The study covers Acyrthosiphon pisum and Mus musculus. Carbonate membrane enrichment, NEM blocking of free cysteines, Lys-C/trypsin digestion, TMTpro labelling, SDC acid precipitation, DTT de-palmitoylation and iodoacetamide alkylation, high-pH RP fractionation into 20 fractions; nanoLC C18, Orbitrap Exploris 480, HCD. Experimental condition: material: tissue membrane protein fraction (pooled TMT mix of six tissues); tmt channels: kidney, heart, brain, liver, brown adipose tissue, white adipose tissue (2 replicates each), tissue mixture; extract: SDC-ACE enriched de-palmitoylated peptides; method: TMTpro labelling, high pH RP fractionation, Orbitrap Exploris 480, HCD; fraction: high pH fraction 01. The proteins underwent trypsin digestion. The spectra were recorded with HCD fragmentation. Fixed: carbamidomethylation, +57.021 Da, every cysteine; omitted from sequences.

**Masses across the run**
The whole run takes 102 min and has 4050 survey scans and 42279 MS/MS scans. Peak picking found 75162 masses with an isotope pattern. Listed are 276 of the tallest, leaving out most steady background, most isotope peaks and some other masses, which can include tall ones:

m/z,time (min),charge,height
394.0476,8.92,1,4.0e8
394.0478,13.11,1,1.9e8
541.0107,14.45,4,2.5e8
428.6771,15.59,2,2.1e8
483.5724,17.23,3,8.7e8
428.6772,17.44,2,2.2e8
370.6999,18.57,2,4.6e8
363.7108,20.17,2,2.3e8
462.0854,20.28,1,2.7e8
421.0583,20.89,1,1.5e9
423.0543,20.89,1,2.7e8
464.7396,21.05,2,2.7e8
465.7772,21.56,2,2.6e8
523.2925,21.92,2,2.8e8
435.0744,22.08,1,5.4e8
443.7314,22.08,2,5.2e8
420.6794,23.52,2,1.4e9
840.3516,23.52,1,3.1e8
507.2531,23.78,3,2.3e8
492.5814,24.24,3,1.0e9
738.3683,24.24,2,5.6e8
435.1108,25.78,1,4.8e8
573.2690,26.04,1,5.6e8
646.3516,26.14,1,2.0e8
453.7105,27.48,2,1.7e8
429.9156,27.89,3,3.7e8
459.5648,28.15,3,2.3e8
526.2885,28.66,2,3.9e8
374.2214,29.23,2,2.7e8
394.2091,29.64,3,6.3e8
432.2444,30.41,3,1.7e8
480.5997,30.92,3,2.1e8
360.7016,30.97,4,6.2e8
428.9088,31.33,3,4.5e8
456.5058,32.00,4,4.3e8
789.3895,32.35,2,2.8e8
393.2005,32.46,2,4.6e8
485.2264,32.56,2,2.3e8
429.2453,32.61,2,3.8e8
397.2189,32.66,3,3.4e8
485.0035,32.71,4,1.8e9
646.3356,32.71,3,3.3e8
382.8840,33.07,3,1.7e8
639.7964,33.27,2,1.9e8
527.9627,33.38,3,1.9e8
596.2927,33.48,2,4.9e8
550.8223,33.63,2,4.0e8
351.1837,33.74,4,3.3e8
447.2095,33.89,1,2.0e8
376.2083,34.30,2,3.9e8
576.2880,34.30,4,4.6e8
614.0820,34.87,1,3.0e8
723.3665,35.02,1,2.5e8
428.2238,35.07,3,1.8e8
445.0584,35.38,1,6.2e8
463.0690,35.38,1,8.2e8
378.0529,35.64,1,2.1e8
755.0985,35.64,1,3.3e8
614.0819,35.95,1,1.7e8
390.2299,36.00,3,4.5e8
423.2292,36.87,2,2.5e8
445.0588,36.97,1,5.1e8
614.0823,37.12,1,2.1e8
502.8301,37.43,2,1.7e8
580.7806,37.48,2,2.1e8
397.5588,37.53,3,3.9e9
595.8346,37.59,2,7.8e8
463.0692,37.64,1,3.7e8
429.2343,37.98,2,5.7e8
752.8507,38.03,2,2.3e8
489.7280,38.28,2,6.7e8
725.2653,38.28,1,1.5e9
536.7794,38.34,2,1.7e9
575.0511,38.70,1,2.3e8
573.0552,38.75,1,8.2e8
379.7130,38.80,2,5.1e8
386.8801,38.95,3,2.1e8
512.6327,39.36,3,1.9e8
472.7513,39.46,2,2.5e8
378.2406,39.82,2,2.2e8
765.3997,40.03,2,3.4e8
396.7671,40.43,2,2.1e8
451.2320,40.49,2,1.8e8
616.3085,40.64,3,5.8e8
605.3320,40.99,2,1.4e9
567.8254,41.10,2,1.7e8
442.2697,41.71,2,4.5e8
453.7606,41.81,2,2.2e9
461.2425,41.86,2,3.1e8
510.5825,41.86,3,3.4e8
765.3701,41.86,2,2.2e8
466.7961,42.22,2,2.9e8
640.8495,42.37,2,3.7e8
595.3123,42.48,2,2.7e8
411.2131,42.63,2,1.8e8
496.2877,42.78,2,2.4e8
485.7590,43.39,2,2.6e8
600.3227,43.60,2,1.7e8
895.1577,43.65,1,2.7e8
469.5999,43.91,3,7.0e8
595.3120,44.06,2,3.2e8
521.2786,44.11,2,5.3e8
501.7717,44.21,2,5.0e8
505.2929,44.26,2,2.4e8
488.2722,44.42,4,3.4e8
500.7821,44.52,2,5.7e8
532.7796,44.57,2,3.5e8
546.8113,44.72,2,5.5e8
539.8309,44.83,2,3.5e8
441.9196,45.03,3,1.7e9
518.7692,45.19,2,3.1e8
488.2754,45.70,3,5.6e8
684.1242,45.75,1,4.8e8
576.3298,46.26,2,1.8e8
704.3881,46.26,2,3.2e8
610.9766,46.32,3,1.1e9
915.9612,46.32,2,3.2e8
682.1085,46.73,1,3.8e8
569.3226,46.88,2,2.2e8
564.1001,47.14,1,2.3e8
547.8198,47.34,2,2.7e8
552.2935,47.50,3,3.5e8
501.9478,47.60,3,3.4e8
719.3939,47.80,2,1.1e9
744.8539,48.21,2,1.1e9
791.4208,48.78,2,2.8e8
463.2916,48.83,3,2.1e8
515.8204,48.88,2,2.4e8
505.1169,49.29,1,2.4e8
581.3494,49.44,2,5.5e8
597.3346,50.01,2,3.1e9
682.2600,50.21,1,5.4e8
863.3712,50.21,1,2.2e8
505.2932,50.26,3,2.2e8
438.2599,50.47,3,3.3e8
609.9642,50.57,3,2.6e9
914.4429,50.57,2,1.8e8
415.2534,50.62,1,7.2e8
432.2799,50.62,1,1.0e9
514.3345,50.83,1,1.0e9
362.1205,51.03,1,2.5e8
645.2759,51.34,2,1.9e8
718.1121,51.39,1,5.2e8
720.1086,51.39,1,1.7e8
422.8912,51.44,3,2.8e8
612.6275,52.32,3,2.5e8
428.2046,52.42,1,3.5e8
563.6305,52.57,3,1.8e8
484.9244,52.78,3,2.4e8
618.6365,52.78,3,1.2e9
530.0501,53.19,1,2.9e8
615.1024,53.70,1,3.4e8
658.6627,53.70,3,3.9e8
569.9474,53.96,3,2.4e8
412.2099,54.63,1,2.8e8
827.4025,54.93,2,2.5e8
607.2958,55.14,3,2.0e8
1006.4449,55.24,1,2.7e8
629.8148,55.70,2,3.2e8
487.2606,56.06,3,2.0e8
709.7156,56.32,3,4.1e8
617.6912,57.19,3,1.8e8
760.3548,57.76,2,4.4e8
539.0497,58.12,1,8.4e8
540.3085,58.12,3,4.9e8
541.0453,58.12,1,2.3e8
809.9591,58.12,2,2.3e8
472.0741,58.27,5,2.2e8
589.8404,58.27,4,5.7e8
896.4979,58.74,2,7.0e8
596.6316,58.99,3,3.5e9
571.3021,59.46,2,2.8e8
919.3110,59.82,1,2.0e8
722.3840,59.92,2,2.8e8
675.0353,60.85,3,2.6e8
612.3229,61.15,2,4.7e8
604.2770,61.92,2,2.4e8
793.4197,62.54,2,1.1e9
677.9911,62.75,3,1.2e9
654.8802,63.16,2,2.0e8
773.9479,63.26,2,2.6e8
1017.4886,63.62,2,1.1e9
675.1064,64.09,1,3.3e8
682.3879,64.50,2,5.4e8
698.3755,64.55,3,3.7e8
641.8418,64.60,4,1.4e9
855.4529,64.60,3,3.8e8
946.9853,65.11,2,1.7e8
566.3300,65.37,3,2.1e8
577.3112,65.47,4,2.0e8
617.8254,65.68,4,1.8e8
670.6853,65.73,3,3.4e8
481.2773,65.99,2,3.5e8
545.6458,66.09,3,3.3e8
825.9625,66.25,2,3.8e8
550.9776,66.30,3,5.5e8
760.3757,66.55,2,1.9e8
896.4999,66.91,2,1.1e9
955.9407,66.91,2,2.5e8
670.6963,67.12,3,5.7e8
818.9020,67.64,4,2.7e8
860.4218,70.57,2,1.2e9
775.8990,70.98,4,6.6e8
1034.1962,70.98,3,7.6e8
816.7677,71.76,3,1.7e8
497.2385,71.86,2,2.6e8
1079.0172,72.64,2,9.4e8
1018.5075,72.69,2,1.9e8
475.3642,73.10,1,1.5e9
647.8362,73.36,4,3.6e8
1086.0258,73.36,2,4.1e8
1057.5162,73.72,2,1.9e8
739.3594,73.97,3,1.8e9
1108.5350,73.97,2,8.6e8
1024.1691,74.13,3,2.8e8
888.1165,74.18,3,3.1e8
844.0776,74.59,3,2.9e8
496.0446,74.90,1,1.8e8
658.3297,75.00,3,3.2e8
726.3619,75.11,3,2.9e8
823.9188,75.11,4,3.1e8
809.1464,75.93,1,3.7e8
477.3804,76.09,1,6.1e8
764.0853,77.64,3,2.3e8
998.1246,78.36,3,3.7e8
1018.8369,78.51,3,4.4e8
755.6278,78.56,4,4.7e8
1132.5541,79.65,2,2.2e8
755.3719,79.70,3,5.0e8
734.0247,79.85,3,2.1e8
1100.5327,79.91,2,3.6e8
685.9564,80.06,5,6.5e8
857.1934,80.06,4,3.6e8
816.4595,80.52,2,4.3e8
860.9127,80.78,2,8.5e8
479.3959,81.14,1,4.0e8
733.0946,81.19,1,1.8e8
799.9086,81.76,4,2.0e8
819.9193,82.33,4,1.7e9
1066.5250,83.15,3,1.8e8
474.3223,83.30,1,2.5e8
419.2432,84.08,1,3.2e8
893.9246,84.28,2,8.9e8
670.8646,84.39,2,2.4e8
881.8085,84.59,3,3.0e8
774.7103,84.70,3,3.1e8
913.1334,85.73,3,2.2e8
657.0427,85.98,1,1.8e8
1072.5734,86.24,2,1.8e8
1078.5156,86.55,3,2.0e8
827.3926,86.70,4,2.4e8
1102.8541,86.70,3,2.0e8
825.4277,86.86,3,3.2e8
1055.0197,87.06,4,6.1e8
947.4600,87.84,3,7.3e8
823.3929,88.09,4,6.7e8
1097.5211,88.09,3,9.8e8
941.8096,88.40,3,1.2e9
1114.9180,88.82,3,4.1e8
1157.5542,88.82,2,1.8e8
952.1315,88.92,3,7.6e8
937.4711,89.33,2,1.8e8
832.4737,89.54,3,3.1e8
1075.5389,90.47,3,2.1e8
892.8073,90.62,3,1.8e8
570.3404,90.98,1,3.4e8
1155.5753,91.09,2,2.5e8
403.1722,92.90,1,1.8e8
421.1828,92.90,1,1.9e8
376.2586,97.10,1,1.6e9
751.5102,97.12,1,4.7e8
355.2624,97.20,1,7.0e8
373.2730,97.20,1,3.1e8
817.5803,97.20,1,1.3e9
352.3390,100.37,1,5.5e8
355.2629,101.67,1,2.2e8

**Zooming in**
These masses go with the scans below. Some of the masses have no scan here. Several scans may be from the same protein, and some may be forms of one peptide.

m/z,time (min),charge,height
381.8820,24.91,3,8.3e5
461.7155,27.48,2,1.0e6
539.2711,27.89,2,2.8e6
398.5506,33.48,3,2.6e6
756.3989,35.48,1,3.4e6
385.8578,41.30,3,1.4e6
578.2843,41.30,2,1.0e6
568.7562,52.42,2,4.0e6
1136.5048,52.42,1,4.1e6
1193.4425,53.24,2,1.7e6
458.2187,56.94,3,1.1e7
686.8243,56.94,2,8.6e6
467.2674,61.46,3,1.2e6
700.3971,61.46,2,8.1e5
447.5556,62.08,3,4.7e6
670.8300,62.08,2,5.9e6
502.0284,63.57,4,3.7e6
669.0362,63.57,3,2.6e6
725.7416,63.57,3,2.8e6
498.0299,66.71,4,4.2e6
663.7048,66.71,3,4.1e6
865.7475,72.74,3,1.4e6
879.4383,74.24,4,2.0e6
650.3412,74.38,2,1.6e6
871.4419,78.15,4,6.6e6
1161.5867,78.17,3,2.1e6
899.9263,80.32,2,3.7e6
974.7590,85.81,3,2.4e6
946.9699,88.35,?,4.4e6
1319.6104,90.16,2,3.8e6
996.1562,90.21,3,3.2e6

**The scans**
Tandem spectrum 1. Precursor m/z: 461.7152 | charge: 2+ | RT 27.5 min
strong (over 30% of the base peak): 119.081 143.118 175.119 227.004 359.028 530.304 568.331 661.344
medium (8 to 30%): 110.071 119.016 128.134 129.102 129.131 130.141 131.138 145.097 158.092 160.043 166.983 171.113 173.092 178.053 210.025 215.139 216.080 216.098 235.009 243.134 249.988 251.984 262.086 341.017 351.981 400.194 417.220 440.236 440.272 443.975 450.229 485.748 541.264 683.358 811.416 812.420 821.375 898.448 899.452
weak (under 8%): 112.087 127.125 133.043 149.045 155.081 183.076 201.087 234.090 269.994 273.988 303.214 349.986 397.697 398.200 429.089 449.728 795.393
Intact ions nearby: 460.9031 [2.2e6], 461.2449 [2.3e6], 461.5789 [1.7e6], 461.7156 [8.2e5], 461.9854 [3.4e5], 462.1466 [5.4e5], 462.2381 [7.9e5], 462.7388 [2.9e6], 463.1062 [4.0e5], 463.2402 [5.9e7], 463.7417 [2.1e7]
Fragment assignments: R-NH3 immonium 112.087 | C(cam) immonium 133.043 | y1-NH3 158.092 | y1 175.119 | a2 234.090 | b2 262.086 | y3-NH3 400.194 | y3 417.220 | y4 530.304 | y5 661.344 | y6 821.375
Candidate: TCMLNQR [99%]

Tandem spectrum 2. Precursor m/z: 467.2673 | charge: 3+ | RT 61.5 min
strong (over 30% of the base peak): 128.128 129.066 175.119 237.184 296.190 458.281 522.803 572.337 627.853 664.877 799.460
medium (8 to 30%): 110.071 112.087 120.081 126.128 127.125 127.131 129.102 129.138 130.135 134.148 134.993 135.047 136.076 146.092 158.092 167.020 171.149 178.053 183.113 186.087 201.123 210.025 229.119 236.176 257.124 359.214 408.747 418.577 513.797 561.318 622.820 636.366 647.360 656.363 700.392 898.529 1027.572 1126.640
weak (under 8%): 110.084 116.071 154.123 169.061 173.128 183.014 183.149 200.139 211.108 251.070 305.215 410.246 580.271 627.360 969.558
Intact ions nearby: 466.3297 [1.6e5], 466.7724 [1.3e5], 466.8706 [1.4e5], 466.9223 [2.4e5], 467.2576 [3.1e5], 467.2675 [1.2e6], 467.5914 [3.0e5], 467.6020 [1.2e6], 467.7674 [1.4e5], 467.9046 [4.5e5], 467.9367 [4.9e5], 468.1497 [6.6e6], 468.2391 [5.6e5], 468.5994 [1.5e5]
Fragment assignments: R-NH3 immonium 112.087 | b2 129.066 | y1-NH3 158.092 | y1 175.119 | int. GQ 186.087 | int. VE-CO 201.123 | int. VE-H2O 211.108 | int. VE 229.119 | b3 257.124 | y5++ 359.214 | y6++ 408.747 | y7++ 458.281 | y8-H2O++ 513.797 | y8++ 522.803 | y4 561.318 | y9++ 572.337 | y10-H2O++ 627.360 | y10-NH3++ 627.853 | y10++ 636.366 | y11-NH3++ 656.363 | y11++ 664.877 | y5-NH3 700.392 | y6-NH3 799.460 | y7-NH3 898.529 | y8-NH3 1027.572 | y9-NH3 1126.640
Candidate: AGQVEVVRCLLR [99%]

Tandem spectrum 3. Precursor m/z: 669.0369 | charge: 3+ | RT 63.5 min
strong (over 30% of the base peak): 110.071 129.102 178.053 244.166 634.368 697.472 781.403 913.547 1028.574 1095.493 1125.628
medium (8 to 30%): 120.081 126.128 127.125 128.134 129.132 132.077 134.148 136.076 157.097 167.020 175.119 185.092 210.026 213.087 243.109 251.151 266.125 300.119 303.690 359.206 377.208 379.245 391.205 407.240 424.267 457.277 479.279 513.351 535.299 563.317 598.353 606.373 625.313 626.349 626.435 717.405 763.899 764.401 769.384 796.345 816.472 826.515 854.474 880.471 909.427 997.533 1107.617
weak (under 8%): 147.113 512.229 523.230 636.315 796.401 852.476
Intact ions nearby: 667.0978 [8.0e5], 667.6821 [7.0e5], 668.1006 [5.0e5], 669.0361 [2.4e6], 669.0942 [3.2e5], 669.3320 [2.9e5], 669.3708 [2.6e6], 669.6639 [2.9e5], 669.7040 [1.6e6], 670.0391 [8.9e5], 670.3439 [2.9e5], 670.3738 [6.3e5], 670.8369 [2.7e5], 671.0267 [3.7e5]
Fragment assignments: H immonium 110.071 | a2 129.102 | y1 147.113 | b2 157.097 | int. PD-CO 185.092 | int. PD 213.087 | y2 244.166 | int. LH 251.151 | int. HQ 266.125 | int. PDS 300.119 | a4 379.245 | b7++ 391.205 | b4 407.240 | y8++ 457.277 | int. HQVM[Oxidation] 512.229 | y4 513.351 | b5 535.299 | y10++ 563.317 | a6 606.373 | y5 626.435 | b6 634.368 | y6 697.472 | b7-CH4SO 717.405 | b7 781.403 | b8-CH4SO 816.472 | y7 826.515 | a8 852.476 | b8 880.471 | y8 913.547 | y9 1028.574 | y10-H2O 1107.617 | y10 1125.628
Candidate: GVLHQVM[Oxidation]VPDSEALRIPK [99%]

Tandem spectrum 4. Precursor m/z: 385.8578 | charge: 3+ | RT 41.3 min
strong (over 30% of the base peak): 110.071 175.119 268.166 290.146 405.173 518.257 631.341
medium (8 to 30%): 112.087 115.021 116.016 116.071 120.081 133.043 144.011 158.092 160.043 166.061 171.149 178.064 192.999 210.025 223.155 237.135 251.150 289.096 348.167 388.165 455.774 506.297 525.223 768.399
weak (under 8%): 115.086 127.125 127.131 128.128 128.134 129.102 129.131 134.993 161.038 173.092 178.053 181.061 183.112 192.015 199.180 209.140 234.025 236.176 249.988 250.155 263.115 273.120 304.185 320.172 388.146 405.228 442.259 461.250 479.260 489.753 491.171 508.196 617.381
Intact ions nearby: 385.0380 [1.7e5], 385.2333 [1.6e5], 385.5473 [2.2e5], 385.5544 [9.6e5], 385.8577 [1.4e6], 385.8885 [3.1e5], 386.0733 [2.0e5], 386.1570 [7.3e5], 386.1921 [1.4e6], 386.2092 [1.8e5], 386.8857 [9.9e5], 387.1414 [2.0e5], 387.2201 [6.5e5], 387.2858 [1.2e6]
Fragment assignments: H immonium 110.071 | R-NH3 immonium 112.087 | a1 133.043 | y1-NH3 158.092 | y1 175.119 | int. VH-CO 209.140 | int. HL-CO 223.155 | int. VH 237.135 | int. HL 251.150 | b4++ 263.115 | y2-NH3 273.120 | b2 289.096 | y2 290.146 | y3-NH3 388.146 | b3 388.165 | y3 405.173 | int. HLLD 479.260 | y8-NH3++ 489.753 | b4-NH3 508.196 | y4 518.257 | b4 525.223 | y5 631.341 | y6 768.399
Candidate: CQVHLLDDR [99%]

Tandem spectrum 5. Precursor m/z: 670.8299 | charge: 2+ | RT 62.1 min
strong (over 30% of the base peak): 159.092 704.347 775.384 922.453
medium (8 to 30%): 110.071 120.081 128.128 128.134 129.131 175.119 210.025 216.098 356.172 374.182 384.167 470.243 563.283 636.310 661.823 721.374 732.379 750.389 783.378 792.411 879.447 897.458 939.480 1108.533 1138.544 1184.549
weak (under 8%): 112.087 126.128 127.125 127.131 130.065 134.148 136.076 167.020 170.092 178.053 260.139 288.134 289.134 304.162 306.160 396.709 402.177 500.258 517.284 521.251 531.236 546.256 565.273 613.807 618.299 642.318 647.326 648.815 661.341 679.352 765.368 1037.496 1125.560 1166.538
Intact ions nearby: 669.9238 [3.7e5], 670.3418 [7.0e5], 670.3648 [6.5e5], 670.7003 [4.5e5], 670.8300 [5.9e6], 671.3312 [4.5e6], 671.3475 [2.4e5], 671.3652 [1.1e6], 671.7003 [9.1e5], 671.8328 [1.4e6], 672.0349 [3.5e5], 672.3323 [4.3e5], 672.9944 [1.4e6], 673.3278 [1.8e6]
Fragment assignments: R-NH3 immonium 112.087 | F immonium 120.081 | W immonium 159.092 | y1 175.119 | b3 216.098 | int. TW-CO 260.139 | int. TW 288.134 | y2 304.162 | a4 374.182 | b4-H2O 384.167 | y7++ 396.709 | b4 402.177 | y8++ 470.243 | y4-NH3 500.258 | y4 517.284 | b5-H2O 531.236 | y9++ 563.283 | y10++ 613.807 | y11++ 642.318 | y5-NH3 647.326 | prec-H2O++ 661.823 | y6-NH3 704.347 | y6 721.374 | y7-NH3 775.384 | y7 792.411 | y8-NH3 922.453 | y8 939.480 | b10 1037.496 | y9-NH3 1108.533 | y9 1125.560 | a11 1138.544 | b11 1166.538
Candidate: GGTWFAGFGRER [99%]

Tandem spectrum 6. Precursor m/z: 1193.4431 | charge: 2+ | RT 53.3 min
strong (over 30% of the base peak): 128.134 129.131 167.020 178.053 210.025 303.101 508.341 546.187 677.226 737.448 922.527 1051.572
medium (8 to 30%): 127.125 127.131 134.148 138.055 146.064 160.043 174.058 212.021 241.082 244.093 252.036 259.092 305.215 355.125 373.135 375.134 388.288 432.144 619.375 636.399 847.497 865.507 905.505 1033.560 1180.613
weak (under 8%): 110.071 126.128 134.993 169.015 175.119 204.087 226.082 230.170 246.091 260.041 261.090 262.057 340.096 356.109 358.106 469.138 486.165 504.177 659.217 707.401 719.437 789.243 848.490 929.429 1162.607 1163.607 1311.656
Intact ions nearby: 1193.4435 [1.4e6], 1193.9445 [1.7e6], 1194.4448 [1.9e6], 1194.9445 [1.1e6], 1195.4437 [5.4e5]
Fragment assignments: nothing assigned
Candidate: unknown

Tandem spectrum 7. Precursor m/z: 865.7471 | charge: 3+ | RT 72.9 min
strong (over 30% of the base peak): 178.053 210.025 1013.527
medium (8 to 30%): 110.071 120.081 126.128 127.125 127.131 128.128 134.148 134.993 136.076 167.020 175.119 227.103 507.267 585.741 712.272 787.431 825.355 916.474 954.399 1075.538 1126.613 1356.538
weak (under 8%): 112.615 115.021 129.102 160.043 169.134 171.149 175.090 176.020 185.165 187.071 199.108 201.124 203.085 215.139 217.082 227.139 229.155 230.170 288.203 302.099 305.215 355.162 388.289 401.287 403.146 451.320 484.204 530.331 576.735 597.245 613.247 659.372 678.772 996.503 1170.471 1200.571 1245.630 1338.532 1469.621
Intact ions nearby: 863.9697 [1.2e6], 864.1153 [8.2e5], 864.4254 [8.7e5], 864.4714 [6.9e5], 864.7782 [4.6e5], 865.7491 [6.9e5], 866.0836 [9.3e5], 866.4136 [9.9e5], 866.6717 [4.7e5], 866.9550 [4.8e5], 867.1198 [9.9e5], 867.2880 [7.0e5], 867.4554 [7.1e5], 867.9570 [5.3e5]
Fragment assignments: H immonium 110.071 | a2 175.090 | y1 175.119 | int. DA 187.071 | int. PE-CO 199.108 | b2 203.085 | int. TD 217.082 | int. PE 227.103 | y2 288.203 | int. DAD 302.099 | int. PEQ 355.162 | y3 401.287 | int. TDAD 403.146 | int. PEQE 484.204 | y8++ 507.267 | y4 530.331 | b10-H2O++ 576.735 | b10++ 585.741 | b5 597.245 | int. PEQEE 613.247 | y5 659.372 | b12++ 678.772 | b6 712.272 | y6 787.431 | b7 825.355 | y7 916.474 | b8 954.399 | y8-NH3 996.503 | y8 1013.527 | y9 1126.613 | b10 1170.471 | b12-H2O 1338.532 | b12 1356.538 | b13 1469.621
Candidate: MAEQHDLETDADLLPEQEEIIR [99%]

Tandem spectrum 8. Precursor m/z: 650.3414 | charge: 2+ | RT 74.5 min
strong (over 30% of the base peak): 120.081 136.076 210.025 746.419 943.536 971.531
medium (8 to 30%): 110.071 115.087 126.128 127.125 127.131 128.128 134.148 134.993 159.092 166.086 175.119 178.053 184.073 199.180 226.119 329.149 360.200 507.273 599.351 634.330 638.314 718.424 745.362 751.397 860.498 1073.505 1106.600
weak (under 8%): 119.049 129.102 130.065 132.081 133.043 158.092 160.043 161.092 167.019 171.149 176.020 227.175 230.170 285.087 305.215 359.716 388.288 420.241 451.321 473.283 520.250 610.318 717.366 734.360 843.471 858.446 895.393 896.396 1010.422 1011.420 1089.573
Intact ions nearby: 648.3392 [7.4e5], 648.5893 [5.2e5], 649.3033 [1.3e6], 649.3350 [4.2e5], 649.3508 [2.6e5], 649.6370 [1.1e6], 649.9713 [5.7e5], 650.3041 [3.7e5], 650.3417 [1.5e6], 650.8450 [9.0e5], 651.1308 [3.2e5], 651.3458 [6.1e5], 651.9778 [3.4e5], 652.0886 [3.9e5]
Fragment assignments: F immonium 120.081 | Y immonium 136.076 | y1 166.086 | a2 199.180 | b2 227.175 | y2 329.149 | int. TRDF 520.250 | b5 599.351 | a6 718.424 | b6 746.419 | b7 843.471 | a8 943.536 | b8 971.531 | y8 1073.505
Candidate: IITRDFPQYF [99%]

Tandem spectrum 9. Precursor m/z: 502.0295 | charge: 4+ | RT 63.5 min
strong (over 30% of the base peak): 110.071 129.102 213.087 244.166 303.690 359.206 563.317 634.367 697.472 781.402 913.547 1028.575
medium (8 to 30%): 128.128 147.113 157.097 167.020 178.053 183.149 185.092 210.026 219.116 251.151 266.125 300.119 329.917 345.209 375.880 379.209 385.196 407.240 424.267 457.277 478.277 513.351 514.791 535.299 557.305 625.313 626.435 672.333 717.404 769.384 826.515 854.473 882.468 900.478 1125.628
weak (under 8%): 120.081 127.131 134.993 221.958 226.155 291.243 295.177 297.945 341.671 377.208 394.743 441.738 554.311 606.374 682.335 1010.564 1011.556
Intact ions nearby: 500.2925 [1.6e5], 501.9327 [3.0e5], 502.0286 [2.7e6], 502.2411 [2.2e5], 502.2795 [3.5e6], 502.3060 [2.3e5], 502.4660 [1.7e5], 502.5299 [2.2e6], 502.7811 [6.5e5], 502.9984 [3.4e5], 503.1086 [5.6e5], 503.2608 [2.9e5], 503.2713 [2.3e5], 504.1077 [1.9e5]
Same neutral mass as scan 3, at another charge and at about the same time. Shared peaks include scan 3's y5, y6, y7, y8, y8++, y9, y10 and y10++.
Fragment assignments: H immonium 110.071 | a2 129.102 | y1 147.113 | b2 157.097 | int. PD-CO 185.092 | int. PD 213.087 | y2-H2O 226.155 | y2 244.166 | int. LH 251.151 | int. HQ 266.125 | int. PDS 300.119 | y10+++ 375.880 | int. LHQ 379.209 | b4 407.240 | y8++ 457.277 | int. VLHQ 478.277 | y4 513.351 | y9++ 514.791 | b5 535.299 | y10-H2O++ 554.311 | y10++ 563.317 | a6 606.374 | y5 626.435 | b6 634.367 | y6 697.472 | b7-CH4SO 717.404 | b7 781.402 | y7 826.515 | y8 913.547 | y9-H2O 1010.564 | y9-NH3 1011.556 | y9 1028.575 | y10 1125.628
Candidate: GVLHQVM[Oxidation]VPDSEALRIPK [99%]

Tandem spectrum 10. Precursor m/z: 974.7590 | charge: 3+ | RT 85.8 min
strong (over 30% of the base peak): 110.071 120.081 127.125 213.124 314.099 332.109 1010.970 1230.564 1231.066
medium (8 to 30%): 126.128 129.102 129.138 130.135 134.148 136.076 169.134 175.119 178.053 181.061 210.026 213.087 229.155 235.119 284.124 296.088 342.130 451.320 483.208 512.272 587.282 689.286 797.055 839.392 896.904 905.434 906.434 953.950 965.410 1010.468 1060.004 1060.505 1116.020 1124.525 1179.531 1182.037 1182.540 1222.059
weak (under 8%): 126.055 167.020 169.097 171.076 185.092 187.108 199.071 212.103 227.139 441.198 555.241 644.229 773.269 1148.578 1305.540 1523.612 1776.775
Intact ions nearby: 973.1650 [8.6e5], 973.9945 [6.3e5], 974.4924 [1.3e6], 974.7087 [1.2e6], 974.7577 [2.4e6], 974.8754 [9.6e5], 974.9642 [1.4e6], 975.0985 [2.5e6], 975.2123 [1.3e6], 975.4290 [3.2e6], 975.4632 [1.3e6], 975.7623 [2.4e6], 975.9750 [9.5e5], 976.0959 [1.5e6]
Fragment assignments: y1 175.119 | b2-H2O 199.071 | b3-H2O 314.099 | b3 332.109 | int. PDE 342.130 | int. PDEV 441.198 | y7++ 483.208 | int. PDEVN 555.241 | y13++ 839.392 | y14++ 896.904 | y7 965.410 | y16++ 1010.468 | y16++ isotope 1010.970 | y17++ 1060.004 | y17++ isotope 1060.505 | y18-NH3++ 1116.020 | y18++ 1124.525 | y19++ 1182.037 | y19++ isotope 1182.540 | y20-NH3++ 1222.059 | y20++ 1230.564 | y20++ isotope 1231.066 | y10-NH3 1305.540
Candidate: ESDMPDEVNIDELLELDSEEERCR [90%]

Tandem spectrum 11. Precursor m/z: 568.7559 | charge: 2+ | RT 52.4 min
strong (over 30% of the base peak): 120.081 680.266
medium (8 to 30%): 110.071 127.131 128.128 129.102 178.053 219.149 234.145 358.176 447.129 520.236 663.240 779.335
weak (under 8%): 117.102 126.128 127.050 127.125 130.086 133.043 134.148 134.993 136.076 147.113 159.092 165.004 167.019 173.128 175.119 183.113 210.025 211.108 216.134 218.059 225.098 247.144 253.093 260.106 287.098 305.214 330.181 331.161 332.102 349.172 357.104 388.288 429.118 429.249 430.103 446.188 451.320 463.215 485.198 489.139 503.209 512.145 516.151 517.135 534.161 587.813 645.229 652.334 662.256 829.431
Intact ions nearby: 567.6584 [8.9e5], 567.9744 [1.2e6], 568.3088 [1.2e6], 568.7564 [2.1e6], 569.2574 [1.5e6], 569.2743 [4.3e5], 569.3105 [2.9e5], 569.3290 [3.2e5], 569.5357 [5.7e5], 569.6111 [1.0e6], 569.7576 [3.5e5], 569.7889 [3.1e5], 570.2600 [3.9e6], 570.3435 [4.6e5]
Fragment assignments: F immonium 120.081 | y1-H2O 129.102 | y1-NH3 130.086 | C(cam) immonium 133.043 | y1 147.113 | a2 183.113 | b2 211.108 | y2-H2O 216.134 | int. CG 218.059 | int. VF-CO 219.149 | y2 234.145 | int. VF 247.144 | int. VC 260.106 | int. GND 287.098 | a3 330.181 | y3-H2O 331.161 | int. CGN 332.102 | y3 349.172 | b3 358.176 | y4-NH3 446.188 | int. CGND 447.129 | y4 463.215 | y5-NH3 503.209 | y5 520.236 | y6-H2O 662.256 | y6-NH3 663.240 | y6 680.266 | y7 779.335
Candidate: [Gln->pyro-Glu]-QVFVCGNDSK [99%]

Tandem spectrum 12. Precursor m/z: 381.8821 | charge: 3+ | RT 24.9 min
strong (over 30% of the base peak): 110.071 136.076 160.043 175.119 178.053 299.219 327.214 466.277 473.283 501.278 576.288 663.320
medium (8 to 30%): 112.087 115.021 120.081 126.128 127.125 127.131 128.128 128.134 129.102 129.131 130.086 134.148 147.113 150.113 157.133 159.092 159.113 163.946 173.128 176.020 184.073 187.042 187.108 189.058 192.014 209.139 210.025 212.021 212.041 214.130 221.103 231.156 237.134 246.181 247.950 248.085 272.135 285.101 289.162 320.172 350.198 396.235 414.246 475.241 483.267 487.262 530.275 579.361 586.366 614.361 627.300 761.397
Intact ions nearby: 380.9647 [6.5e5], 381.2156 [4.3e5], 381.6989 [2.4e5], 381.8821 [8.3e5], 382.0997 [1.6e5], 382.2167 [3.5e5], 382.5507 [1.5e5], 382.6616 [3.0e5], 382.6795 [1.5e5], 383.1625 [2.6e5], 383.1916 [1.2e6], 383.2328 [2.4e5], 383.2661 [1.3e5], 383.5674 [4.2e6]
Fragment assignments: H immonium 110.071 | R-NH3 immonium 112.087 | y1-H2O 129.102 | y1-NH3 130.086 | y1 147.113 | b2 214.130 | y2 246.181 | a3 299.219 | b3 327.214 | b4-H2O 396.235 | b4 414.246 | y4-CH4SO 466.277 | a5 473.283 | b5-H2O 483.267 | b5 501.278 | y4 530.275 | y5-CH4SO 579.361 | a6 586.366 | b6 614.361 | b7 761.397
Candidate: RGISSIM[Oxidation]HVK [99%]

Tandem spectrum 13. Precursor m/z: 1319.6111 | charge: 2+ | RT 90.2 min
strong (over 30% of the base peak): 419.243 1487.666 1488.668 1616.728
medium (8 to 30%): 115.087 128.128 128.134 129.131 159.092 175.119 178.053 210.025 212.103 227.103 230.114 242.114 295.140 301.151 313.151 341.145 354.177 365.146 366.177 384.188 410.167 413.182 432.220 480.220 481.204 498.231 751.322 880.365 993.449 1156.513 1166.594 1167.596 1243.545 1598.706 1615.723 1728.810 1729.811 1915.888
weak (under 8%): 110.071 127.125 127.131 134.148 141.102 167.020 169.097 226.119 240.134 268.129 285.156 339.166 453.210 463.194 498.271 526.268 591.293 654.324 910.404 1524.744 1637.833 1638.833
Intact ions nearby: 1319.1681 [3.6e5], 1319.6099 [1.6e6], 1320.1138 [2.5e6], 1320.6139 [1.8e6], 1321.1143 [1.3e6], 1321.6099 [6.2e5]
Fragment assignments: int. PA-CO 141.102 | W immonium 159.092 | int. PA 169.097 | y1 175.119 | int. NP 212.103 | int. QP 226.119 | int. PE 227.103 | int. PAA 240.134 | b3 242.114 | a4 285.156 | b4-H2O 295.140 | b4 313.151 | int. NPE 341.145 | int. PAAN 354.177 | b5-H2O 366.177 | b5 384.188 | int. PEW 413.182 | y3 419.243 | b6-H2O 480.220 | b6-NH3 481.204 | b6 498.231 | int. PEWI 526.268 | y5 591.293 | int. PEWIQ 654.324 | y6 751.322 | y7 880.365 | b9 910.404 | y8 993.449 | y9 1156.513 | y10 1243.545 | y12 1487.666 | y12 isotope 1488.668 | y13-NH3 1598.706 | y13 1615.723 | y13 isotope 1616.728 | y14 1728.810 | y14 isotope 1729.811
Candidate: SGPAANPEWIQPFSYLECGDLMR [99%]

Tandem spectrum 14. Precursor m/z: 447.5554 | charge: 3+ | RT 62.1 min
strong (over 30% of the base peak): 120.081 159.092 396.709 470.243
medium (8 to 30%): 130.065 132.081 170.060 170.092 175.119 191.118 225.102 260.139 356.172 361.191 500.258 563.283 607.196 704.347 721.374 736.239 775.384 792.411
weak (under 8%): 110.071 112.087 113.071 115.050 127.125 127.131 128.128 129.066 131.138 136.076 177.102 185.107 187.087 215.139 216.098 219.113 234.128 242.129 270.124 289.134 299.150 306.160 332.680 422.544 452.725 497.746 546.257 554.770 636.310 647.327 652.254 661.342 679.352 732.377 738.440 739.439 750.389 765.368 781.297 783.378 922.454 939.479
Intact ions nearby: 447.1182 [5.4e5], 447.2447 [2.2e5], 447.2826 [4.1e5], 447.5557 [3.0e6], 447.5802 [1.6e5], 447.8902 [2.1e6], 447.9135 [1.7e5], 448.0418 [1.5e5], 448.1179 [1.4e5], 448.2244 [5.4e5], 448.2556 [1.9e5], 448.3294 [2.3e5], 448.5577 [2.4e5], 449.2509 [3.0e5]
Same neutral mass as scan 5, at another charge and at about the same time. The peaks in common include that scan's b3, y1, y6, y7, y7++, y8, y8++ and y9++.
Fragment assignments: R-NH3 immonium 112.087 | b2 115.050 | F immonium 120.081 | int. AG 129.066 | W immonium 159.092 | y1 175.119 | int. FA-CO 191.118 | b3 216.098 | int. FA 219.113 | y5++ 332.680 | y6++ 361.191 | y7++ 396.709 | y8++ 470.243 | y4-NH3 500.258 | y9-NH3++ 554.770 | y9++ 563.283 | y5-NH3 647.327 | y6-NH3 704.347 | y6 721.374 | y7-NH3 775.384 | y7 792.411 | y8-NH3 922.454 | y8 939.479
Candidate: GGTWFAGFGRER [99%]

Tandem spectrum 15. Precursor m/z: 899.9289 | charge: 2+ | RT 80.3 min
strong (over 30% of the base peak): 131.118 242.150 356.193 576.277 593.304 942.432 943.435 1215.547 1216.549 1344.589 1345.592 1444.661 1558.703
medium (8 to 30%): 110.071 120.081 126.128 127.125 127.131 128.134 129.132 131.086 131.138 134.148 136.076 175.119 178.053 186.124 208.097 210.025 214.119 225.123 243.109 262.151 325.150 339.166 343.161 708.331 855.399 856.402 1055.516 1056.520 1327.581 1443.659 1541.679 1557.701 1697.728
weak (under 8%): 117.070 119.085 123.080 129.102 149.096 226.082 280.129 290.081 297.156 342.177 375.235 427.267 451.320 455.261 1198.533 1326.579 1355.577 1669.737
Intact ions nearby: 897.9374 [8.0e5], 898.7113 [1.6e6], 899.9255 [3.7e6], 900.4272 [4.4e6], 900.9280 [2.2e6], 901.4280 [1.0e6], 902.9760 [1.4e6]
Fragment assignments: F immonium 120.081 | y1 175.119 | b2-NH3 225.123 | b2 242.150 | y2 262.151 | int. NVE-H2O 325.150 | b3-NH3 339.166 | int. QNV 342.177 | int. NVE 343.161 | b3 356.193 | y3 375.235 | a4 427.267 | b4 455.261 | y4-NH3 576.277 | y4 593.304 | y5 708.331 | y6 855.399 | y7 942.432 | y7 isotope 943.435 | y8 1055.516 | y8 isotope 1056.520 | y9 1215.547 | y10-H2O 1326.579 | y10 1344.589 | y11 1443.659 | y12 1557.701
Candidate: LQNVECLSFDW[Dioxidation]ISR [90%]

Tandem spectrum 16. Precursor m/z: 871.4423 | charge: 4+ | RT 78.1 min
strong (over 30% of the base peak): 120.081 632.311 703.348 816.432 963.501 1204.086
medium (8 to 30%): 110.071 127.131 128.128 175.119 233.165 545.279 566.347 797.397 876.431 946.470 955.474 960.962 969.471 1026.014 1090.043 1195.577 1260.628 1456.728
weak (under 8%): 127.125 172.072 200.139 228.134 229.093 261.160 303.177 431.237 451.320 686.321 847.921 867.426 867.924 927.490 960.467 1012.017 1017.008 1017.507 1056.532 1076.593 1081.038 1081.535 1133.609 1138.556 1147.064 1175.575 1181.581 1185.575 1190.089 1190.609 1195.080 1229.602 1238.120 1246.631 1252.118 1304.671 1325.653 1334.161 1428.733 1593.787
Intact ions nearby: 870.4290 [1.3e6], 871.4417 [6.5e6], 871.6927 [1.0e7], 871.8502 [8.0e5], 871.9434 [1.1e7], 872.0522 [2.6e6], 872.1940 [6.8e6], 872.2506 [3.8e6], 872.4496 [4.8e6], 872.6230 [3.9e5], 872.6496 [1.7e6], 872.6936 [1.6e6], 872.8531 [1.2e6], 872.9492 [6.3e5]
Fragment assignments: H immonium 110.071 | F immonium 120.081 | int. NG 172.072 | y1 175.119 | a2 200.139 | b2 228.134 | int. NGG 229.093 | int. LF-CO 233.165 | int. LF 261.160 | y2 303.177 | y3 431.237 | y4 545.279 | y5 632.311 | y6-NH3 686.321 | y6 703.348 | b14++ 797.397 | y7 816.432 | b15++ 847.921 | b16-H2O++ 867.426 | b16-NH3++ 867.924 | b16++ 876.431 | b8 927.490 | y8-NH3 946.470 | b17-H2O++ 960.467 | b17-NH3++ 960.962 | y8 963.501 | b17++ 969.471 | b18-H2O++ 1017.008 | b18-NH3++ 1017.507 | b18++ 1026.014 | b9 1056.532 | y9 1076.593 | b19-H2O++ 1081.038 | b19-NH3++ 1081.535 | b19++ 1090.043 | y10 1133.609 | b20-NH3++ 1138.556 | b20++ 1147.064 | b21++ 1175.575 | b10 1185.575 | b22-H2O++ 1195.080 | b22-NH3++ 1195.577 | b22++ 1204.086 | b23-NH3++ 1252.118 | b23++ 1260.628 | y12 1304.671 | b24++ 1334.161 | a13 1428.733 | b13 1456.728 | b14 1593.787
Candidate: QVVSRDLEEETGLHTGWIQNGGLFIASNQQR [99%]

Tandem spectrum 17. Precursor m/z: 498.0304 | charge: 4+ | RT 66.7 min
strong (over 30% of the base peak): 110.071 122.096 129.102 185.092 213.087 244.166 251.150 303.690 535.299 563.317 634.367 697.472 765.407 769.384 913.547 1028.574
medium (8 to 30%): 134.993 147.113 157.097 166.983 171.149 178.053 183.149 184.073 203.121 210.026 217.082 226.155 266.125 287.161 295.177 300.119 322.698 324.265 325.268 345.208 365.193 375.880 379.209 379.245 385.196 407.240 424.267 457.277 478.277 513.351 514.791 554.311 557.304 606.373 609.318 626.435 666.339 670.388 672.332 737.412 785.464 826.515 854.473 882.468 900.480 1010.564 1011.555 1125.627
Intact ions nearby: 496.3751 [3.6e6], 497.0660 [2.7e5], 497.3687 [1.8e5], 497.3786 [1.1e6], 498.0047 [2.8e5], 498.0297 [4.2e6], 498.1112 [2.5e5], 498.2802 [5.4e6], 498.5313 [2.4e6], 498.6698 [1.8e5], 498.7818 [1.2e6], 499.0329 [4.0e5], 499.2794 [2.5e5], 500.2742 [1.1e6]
Compared with scan 3, this peptide measures about 16.00 Da lighter. Shared peaks include scan 3's y5, y6, y7, y8, y8++, y9, y10 and y10++. Shifted by that mass: that scan's b7 to 765.407.
Fragment assignments: H immonium 110.071 | a2 129.102 | y1 147.113 | b2 157.097 | int. PD-CO 185.092 | int. PD 213.087 | int. SE 217.082 | y2-H2O 226.155 | y2 244.166 | int. LH 251.150 | int. HQ 266.125 | int. PDS 300.119 | int. HQV 365.193 | y10+++ 375.880 | int. LHQ 379.209 | a4 379.245 | b4 407.240 | y8++ 457.277 | int. VLHQ 478.277 | y4 513.351 | y9++ 514.791 | b5 535.299 | y10-H2O++ 554.311 | y10++ 563.317 | a6 606.373 | y5 626.435 | b6 634.367 | y6 697.472 | a7 737.412 | b7 765.407 | y7 826.515 | y8 913.547 | y9-H2O 1010.564 | y9-NH3 1011.555 | y9 1028.574 | y10 1125.627
Candidate: GVLHQVMVPDSEALRIPK [99%]

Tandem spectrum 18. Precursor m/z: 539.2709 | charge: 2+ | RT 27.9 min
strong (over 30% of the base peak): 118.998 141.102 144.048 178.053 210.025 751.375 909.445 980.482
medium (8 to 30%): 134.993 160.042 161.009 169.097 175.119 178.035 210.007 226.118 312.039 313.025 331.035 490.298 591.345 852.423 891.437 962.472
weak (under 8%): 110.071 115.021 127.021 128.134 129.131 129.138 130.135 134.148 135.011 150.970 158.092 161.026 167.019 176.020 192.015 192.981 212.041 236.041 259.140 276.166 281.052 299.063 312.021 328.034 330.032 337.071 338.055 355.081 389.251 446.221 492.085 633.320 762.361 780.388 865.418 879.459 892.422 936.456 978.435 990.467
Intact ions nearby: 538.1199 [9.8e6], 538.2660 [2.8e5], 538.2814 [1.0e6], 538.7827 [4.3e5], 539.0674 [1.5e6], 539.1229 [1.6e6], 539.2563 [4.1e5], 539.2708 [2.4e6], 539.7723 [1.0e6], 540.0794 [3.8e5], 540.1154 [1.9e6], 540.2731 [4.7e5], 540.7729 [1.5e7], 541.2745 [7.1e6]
Fragment assignments: a2 141.102 | y1-NH3 158.092 | b2 169.097 | y1 175.119 | b3 226.118 | y2-NH3 259.140 | y2 276.166 | y3 389.251 | y8-H2O++ 446.221 | y4 490.298 | y5 591.345 | y6 751.375 | y7 852.423 | y8-H2O 891.437 | y8-NH3 892.422 | y8 909.445 | y9-H2O 962.472 | y9 980.482
Candidate: PAGTCTTLTR [99%]

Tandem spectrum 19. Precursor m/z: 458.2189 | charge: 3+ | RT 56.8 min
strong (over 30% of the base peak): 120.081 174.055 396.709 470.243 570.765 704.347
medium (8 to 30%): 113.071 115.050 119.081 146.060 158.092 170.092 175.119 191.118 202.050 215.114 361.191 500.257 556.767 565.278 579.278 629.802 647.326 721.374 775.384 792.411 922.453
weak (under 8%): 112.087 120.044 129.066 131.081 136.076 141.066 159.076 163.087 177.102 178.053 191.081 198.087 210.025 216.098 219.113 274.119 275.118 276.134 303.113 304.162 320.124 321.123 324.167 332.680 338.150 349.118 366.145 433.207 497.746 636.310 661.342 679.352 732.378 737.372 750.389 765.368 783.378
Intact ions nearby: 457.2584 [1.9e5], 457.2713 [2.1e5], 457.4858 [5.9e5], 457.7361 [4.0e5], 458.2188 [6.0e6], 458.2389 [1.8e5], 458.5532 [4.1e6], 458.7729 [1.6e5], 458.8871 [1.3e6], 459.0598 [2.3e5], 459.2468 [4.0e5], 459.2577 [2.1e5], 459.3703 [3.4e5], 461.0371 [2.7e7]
Against scan 5, this peptide measures about 31.99 Da heavier. The peaks in common include scan 5's b3, y1, y2, y6, y7, y7++ and y8++. Shifted by that mass, divided by the ion's charge: scan 5's y9++ to 579.278, y10++ to 629.802.
Fragment assignments: R-NH3 immonium 112.087 | b2 115.050 | F immonium 120.081 | int. AG 129.066 | int. GT-CO 131.081 | int. GT-H2O 141.066 | y1-NH3 158.092 | int. GT 159.076 | y1 175.119 | int. FA-CO 191.118 | b3-H2O 198.087 | b3 216.098 | int. FA 219.113 | int. FAG 276.134 | y2 304.162 | int. TW[Dioxidation] 320.124 | y5-NH3++ 324.167 | y5++ 332.680 | int. W[Dioxidation]F-CO 338.150 | y6++ 361.191 | int. W[Dioxidation]F 366.145 | y7++ 396.709 | y8++ 470.243 | y4-NH3 500.257 | y9-NH3++ 570.765 | y9++ 579.278 | y10++ 629.802 | y5-NH3 647.326 | y6-NH3 704.347 | y6 721.374 | y7-NH3 775.384 | y7 792.411 | y8-NH3 922.453
Candidate: GGTW[Dioxidation]FAGFGRER [90%]

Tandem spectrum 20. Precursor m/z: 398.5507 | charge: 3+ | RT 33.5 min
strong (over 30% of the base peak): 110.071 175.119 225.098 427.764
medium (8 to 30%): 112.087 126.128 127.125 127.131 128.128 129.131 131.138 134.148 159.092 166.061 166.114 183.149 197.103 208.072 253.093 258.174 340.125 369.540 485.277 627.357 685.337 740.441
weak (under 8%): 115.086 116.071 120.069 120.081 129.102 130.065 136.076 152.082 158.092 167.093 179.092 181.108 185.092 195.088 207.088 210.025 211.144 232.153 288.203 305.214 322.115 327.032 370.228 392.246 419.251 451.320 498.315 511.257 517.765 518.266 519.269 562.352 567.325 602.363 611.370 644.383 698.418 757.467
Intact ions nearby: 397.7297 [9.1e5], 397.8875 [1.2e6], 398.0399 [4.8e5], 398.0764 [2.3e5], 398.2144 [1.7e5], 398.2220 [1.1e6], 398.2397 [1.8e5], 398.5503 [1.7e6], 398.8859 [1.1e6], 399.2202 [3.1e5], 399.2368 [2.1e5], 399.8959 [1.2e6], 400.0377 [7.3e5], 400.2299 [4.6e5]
Fragment assignments: H immonium 110.071 | R-NH3 immonium 112.087 | y1-NH3 158.092 | y1 175.119 | int. PI-CO 183.149 | a2 197.103 | b2-H2O 207.088 | int. PI 211.144 | b2 225.098 | int. HD 253.093 | y4++ 258.174 | y2 288.203 | b3-H2O 322.115 | b3 340.125 | y9+++ 369.540 | y7-NH3++ 419.251 | y7++ 427.764 | y8++ 485.277 | y4-NH3 498.315 | int. PIEAR 567.325 | y5-NH3 627.357 | y5 644.383 | y6-NH3 740.441 | y6 757.467
Candidate: SHDPIEARLR [99%]

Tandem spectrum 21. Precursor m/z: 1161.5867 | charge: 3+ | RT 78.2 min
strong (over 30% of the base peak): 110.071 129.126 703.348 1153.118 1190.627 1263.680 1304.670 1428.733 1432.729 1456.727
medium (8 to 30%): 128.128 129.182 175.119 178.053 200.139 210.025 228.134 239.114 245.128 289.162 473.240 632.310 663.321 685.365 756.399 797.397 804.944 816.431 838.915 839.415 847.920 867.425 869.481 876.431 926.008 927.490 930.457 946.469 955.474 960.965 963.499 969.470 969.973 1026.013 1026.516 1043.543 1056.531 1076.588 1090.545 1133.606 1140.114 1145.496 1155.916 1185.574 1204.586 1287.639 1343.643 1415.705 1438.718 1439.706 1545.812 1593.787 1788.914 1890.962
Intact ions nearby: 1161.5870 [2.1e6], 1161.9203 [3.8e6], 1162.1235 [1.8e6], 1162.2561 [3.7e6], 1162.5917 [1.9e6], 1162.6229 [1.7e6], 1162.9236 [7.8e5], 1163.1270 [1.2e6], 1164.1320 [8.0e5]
The same neutral mass as scan 16, at another charge and at about the same time. Recurring here: that scan's y1, y5, y6, y7, y8, y9, y10 and y12.
Fragment assignments: H immonium 110.071 | y1 175.119 | a2 200.139 | b2 228.134 | int. HT 239.114 | y5 632.310 | b12-H2O++ 663.321 | b6 685.365 | y6 703.348 | b14++ 797.397 | y7 816.431 | b15-H2O++ 838.915 | b15-NH3++ 839.415 | b15++ 847.920 | b16-H2O++ 867.425 | b16++ 876.431 | b8 927.490 | y8-NH3 946.469 | b17-NH3++ 960.965 | y8 963.499 | b17++ 969.470 | b17++ isotope 969.973 | b18++ 1026.013 | b18++ isotope 1026.516 | b9 1056.531 | y9 1076.588 | y20-NH3++ 1090.545 | y10 1133.606 | prec-NH3+++ 1155.916 | b10 1185.574 | y11 1190.627 | y12-NH3 1287.639 | y12 1304.670 | b12 1343.643 | y13-NH3 1415.705 | a13 1428.733 | y13 1432.729 | b13-H2O 1438.718 | b13-NH3 1439.706 | b13 1456.727 | y14 1545.812 | b14 1593.787 | y16 1788.914
Candidate: QVVSRDLEEETGLHTGWIQNGGLFIASNQQR [99%]
Likely co-fragmented peptide: PFVELETNLPASRIPAGLENR/2 at m/z 1162.12, with b2 245.128 | y2 289.162 | b4 473.240 | y7 756.399 | y8 869.481 | b8 930.457 | b9 1043.543

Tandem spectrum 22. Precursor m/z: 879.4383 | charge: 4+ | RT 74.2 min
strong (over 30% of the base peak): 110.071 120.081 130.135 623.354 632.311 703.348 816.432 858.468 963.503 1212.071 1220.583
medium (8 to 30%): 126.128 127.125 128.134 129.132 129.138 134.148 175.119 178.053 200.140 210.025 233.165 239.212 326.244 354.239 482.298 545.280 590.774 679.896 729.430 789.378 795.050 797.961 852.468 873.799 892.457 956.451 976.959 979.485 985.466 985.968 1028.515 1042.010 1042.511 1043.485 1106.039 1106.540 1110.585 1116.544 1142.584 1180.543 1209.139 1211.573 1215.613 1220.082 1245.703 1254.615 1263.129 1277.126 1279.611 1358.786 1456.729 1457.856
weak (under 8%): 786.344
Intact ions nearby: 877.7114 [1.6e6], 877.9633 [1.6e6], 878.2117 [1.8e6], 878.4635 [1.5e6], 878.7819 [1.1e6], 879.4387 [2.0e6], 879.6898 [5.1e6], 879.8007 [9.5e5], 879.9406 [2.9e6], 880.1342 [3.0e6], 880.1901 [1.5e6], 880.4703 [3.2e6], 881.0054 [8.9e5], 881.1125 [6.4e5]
Fragment assignments: H immonium 110.071 | F immonium 120.081 | y1 175.119 | a2 200.140 | y4 545.280 | y5 632.311 | y6 703.348 | y7 816.432 | y8 963.503 | b17-NH3++ 976.959 | b17++ 985.466 | b17++ isotope 985.968 | b18++ 1042.010 | b18++ isotope 1042.511 | b19++ 1106.039 | y20-NH3++ 1106.540 | b22-NH3++ 1211.573 | b22-NH3++ isotope 1212.071 | b22++ 1220.082 | b22++ isotope 1220.583 | b13 1456.729
Candidate: QVVSRDLEEETGLHTGW[Dioxidation]IQNGGLFIASNQQR [35%]

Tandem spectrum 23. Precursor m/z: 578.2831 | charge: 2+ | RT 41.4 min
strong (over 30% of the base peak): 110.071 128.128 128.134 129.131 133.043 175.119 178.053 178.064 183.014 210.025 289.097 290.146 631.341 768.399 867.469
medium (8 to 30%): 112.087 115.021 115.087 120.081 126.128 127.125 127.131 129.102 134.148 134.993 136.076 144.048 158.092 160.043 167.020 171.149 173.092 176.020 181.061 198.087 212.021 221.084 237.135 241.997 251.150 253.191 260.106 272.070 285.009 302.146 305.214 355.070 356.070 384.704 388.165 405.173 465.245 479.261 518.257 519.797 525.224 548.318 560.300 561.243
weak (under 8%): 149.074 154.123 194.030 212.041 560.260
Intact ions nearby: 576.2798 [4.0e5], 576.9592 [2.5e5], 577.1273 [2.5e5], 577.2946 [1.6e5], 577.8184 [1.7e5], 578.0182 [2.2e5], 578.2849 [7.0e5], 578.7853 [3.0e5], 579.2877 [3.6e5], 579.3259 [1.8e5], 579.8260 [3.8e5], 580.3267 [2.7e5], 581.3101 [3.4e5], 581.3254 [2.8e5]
The same neutral mass as scan 4, at another charge and at about the same time. The peaks in common include that scan's b3, b4, y1, y2, y3, y4, y5 and y6.
Fragment assignments: H immonium 110.071 | R-NH3 immonium 112.087 | a1 133.043 | y1-NH3 158.092 | y1 175.119 | int. VH 237.135 | int. HL 251.150 | b2-NH3 272.070 | b2 289.097 | y2 290.146 | y6++ 384.704 | b3 388.165 | y3 405.173 | int. HLLD 479.261 | y4 518.257 | b4 525.224 | y5 631.341 | y6 768.399 | y7 867.469
Candidate: CQVHLLDDR [99%]

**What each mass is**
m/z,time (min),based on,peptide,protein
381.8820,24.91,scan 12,RGISSIM[Oxidation]HVK,Lrp2
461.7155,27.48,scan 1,TCMLNQR,Sardh
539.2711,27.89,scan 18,PAGTCTTLTR,Sardh
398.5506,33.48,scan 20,SHDPIEARLR,Ank2
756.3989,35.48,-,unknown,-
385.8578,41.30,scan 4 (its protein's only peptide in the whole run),CQVHLLDDR,Frmd4b (or a close relative) (rests on one peptide)
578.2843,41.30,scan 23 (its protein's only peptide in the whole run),CQVHLLDDR,Frmd4b (or a close relative) (rests on one peptide)
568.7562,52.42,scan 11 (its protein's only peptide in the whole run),[Gln->pyro-Glu]-QVFVCGNDSK,Steap4 (rests on one peptide)
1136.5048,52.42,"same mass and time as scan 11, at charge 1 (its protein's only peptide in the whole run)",[Gln->pyro-Glu]-QVFVCGNDSK,Steap4 (rests on one peptide)
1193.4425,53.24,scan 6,unknown,-
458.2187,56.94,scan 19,GGTW[Dioxidation]FAGFGRER,Ndufv1
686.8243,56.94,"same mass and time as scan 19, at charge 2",GGTW[Dioxidation]FAGFGRER,Ndufv1
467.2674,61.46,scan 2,AGQVEVVRCLLR,Ank2
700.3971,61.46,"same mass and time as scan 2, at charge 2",AGQVEVVRCLLR,Ank2
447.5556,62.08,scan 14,GGTWFAGFGRER,Ndufv1
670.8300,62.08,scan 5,GGTWFAGFGRER,Ndufv1
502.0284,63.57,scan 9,GVLHQVM[Oxidation]VPDSEALRIPK,Dnajc11
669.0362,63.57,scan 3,GVLHQVM[Oxidation]VPDSEALRIPK,Dnajc11
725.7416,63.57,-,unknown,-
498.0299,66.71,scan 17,GVLHQVMVPDSEALRIPK,Dnajc11
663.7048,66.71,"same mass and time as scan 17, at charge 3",GVLHQVMVPDSEALRIPK,Dnajc11
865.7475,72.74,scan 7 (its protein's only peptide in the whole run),MAEQHDLETDADLLPEQEEIIR,Ecpas (rests on one peptide)
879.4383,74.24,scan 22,QVVSRDLEEETGLHTGW[Dioxidation]IQNGGLFIASNQQR (only a guess),"Sardh, if the peptide is right"
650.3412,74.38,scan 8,IITRDFPQYF,Ank2
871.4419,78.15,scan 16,QVVSRDLEEETGLHTGWIQNGGLFIASNQQR,Sardh
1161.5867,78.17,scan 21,QVVSRDLEEETGLHTGWIQNGGLFIASNQQR,Sardh
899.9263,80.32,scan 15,LQNVECLSFDW[Dioxidation]ISR,Lrp2
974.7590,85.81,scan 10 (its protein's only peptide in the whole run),ESDMPDEVNIDELLELDSEEERCR,Ppp1r14a (rests on one peptide)
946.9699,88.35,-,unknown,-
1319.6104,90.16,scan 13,SGPAANPEWIQPFSYLECGDLMR,Fcsk
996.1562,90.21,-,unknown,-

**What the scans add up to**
- Scans 1, 16, 18 and 21: 3 peptides of Sarcosine dehydrogenase, mitochondrial (Sardh, Q99LB7). These scans cover residues 132-162, 214-223 and 609-615 of its 919 residues. Scan 22 may belong here too.
- Scans 2, 8 and 20: 3 peptides of Ankyrin-2 (Ank2, Q8C8R3). These scans cover residues 474-485, 1109-1118 and 1303-1312 of its 3898 residues.
- Scans 12 and 15: 2 peptides of Low-density lipoprotein receptor-related protein 2 (Lrp2, A2ARV4). These scans cover residues 782-795 and 951-960 of its 4660 residues.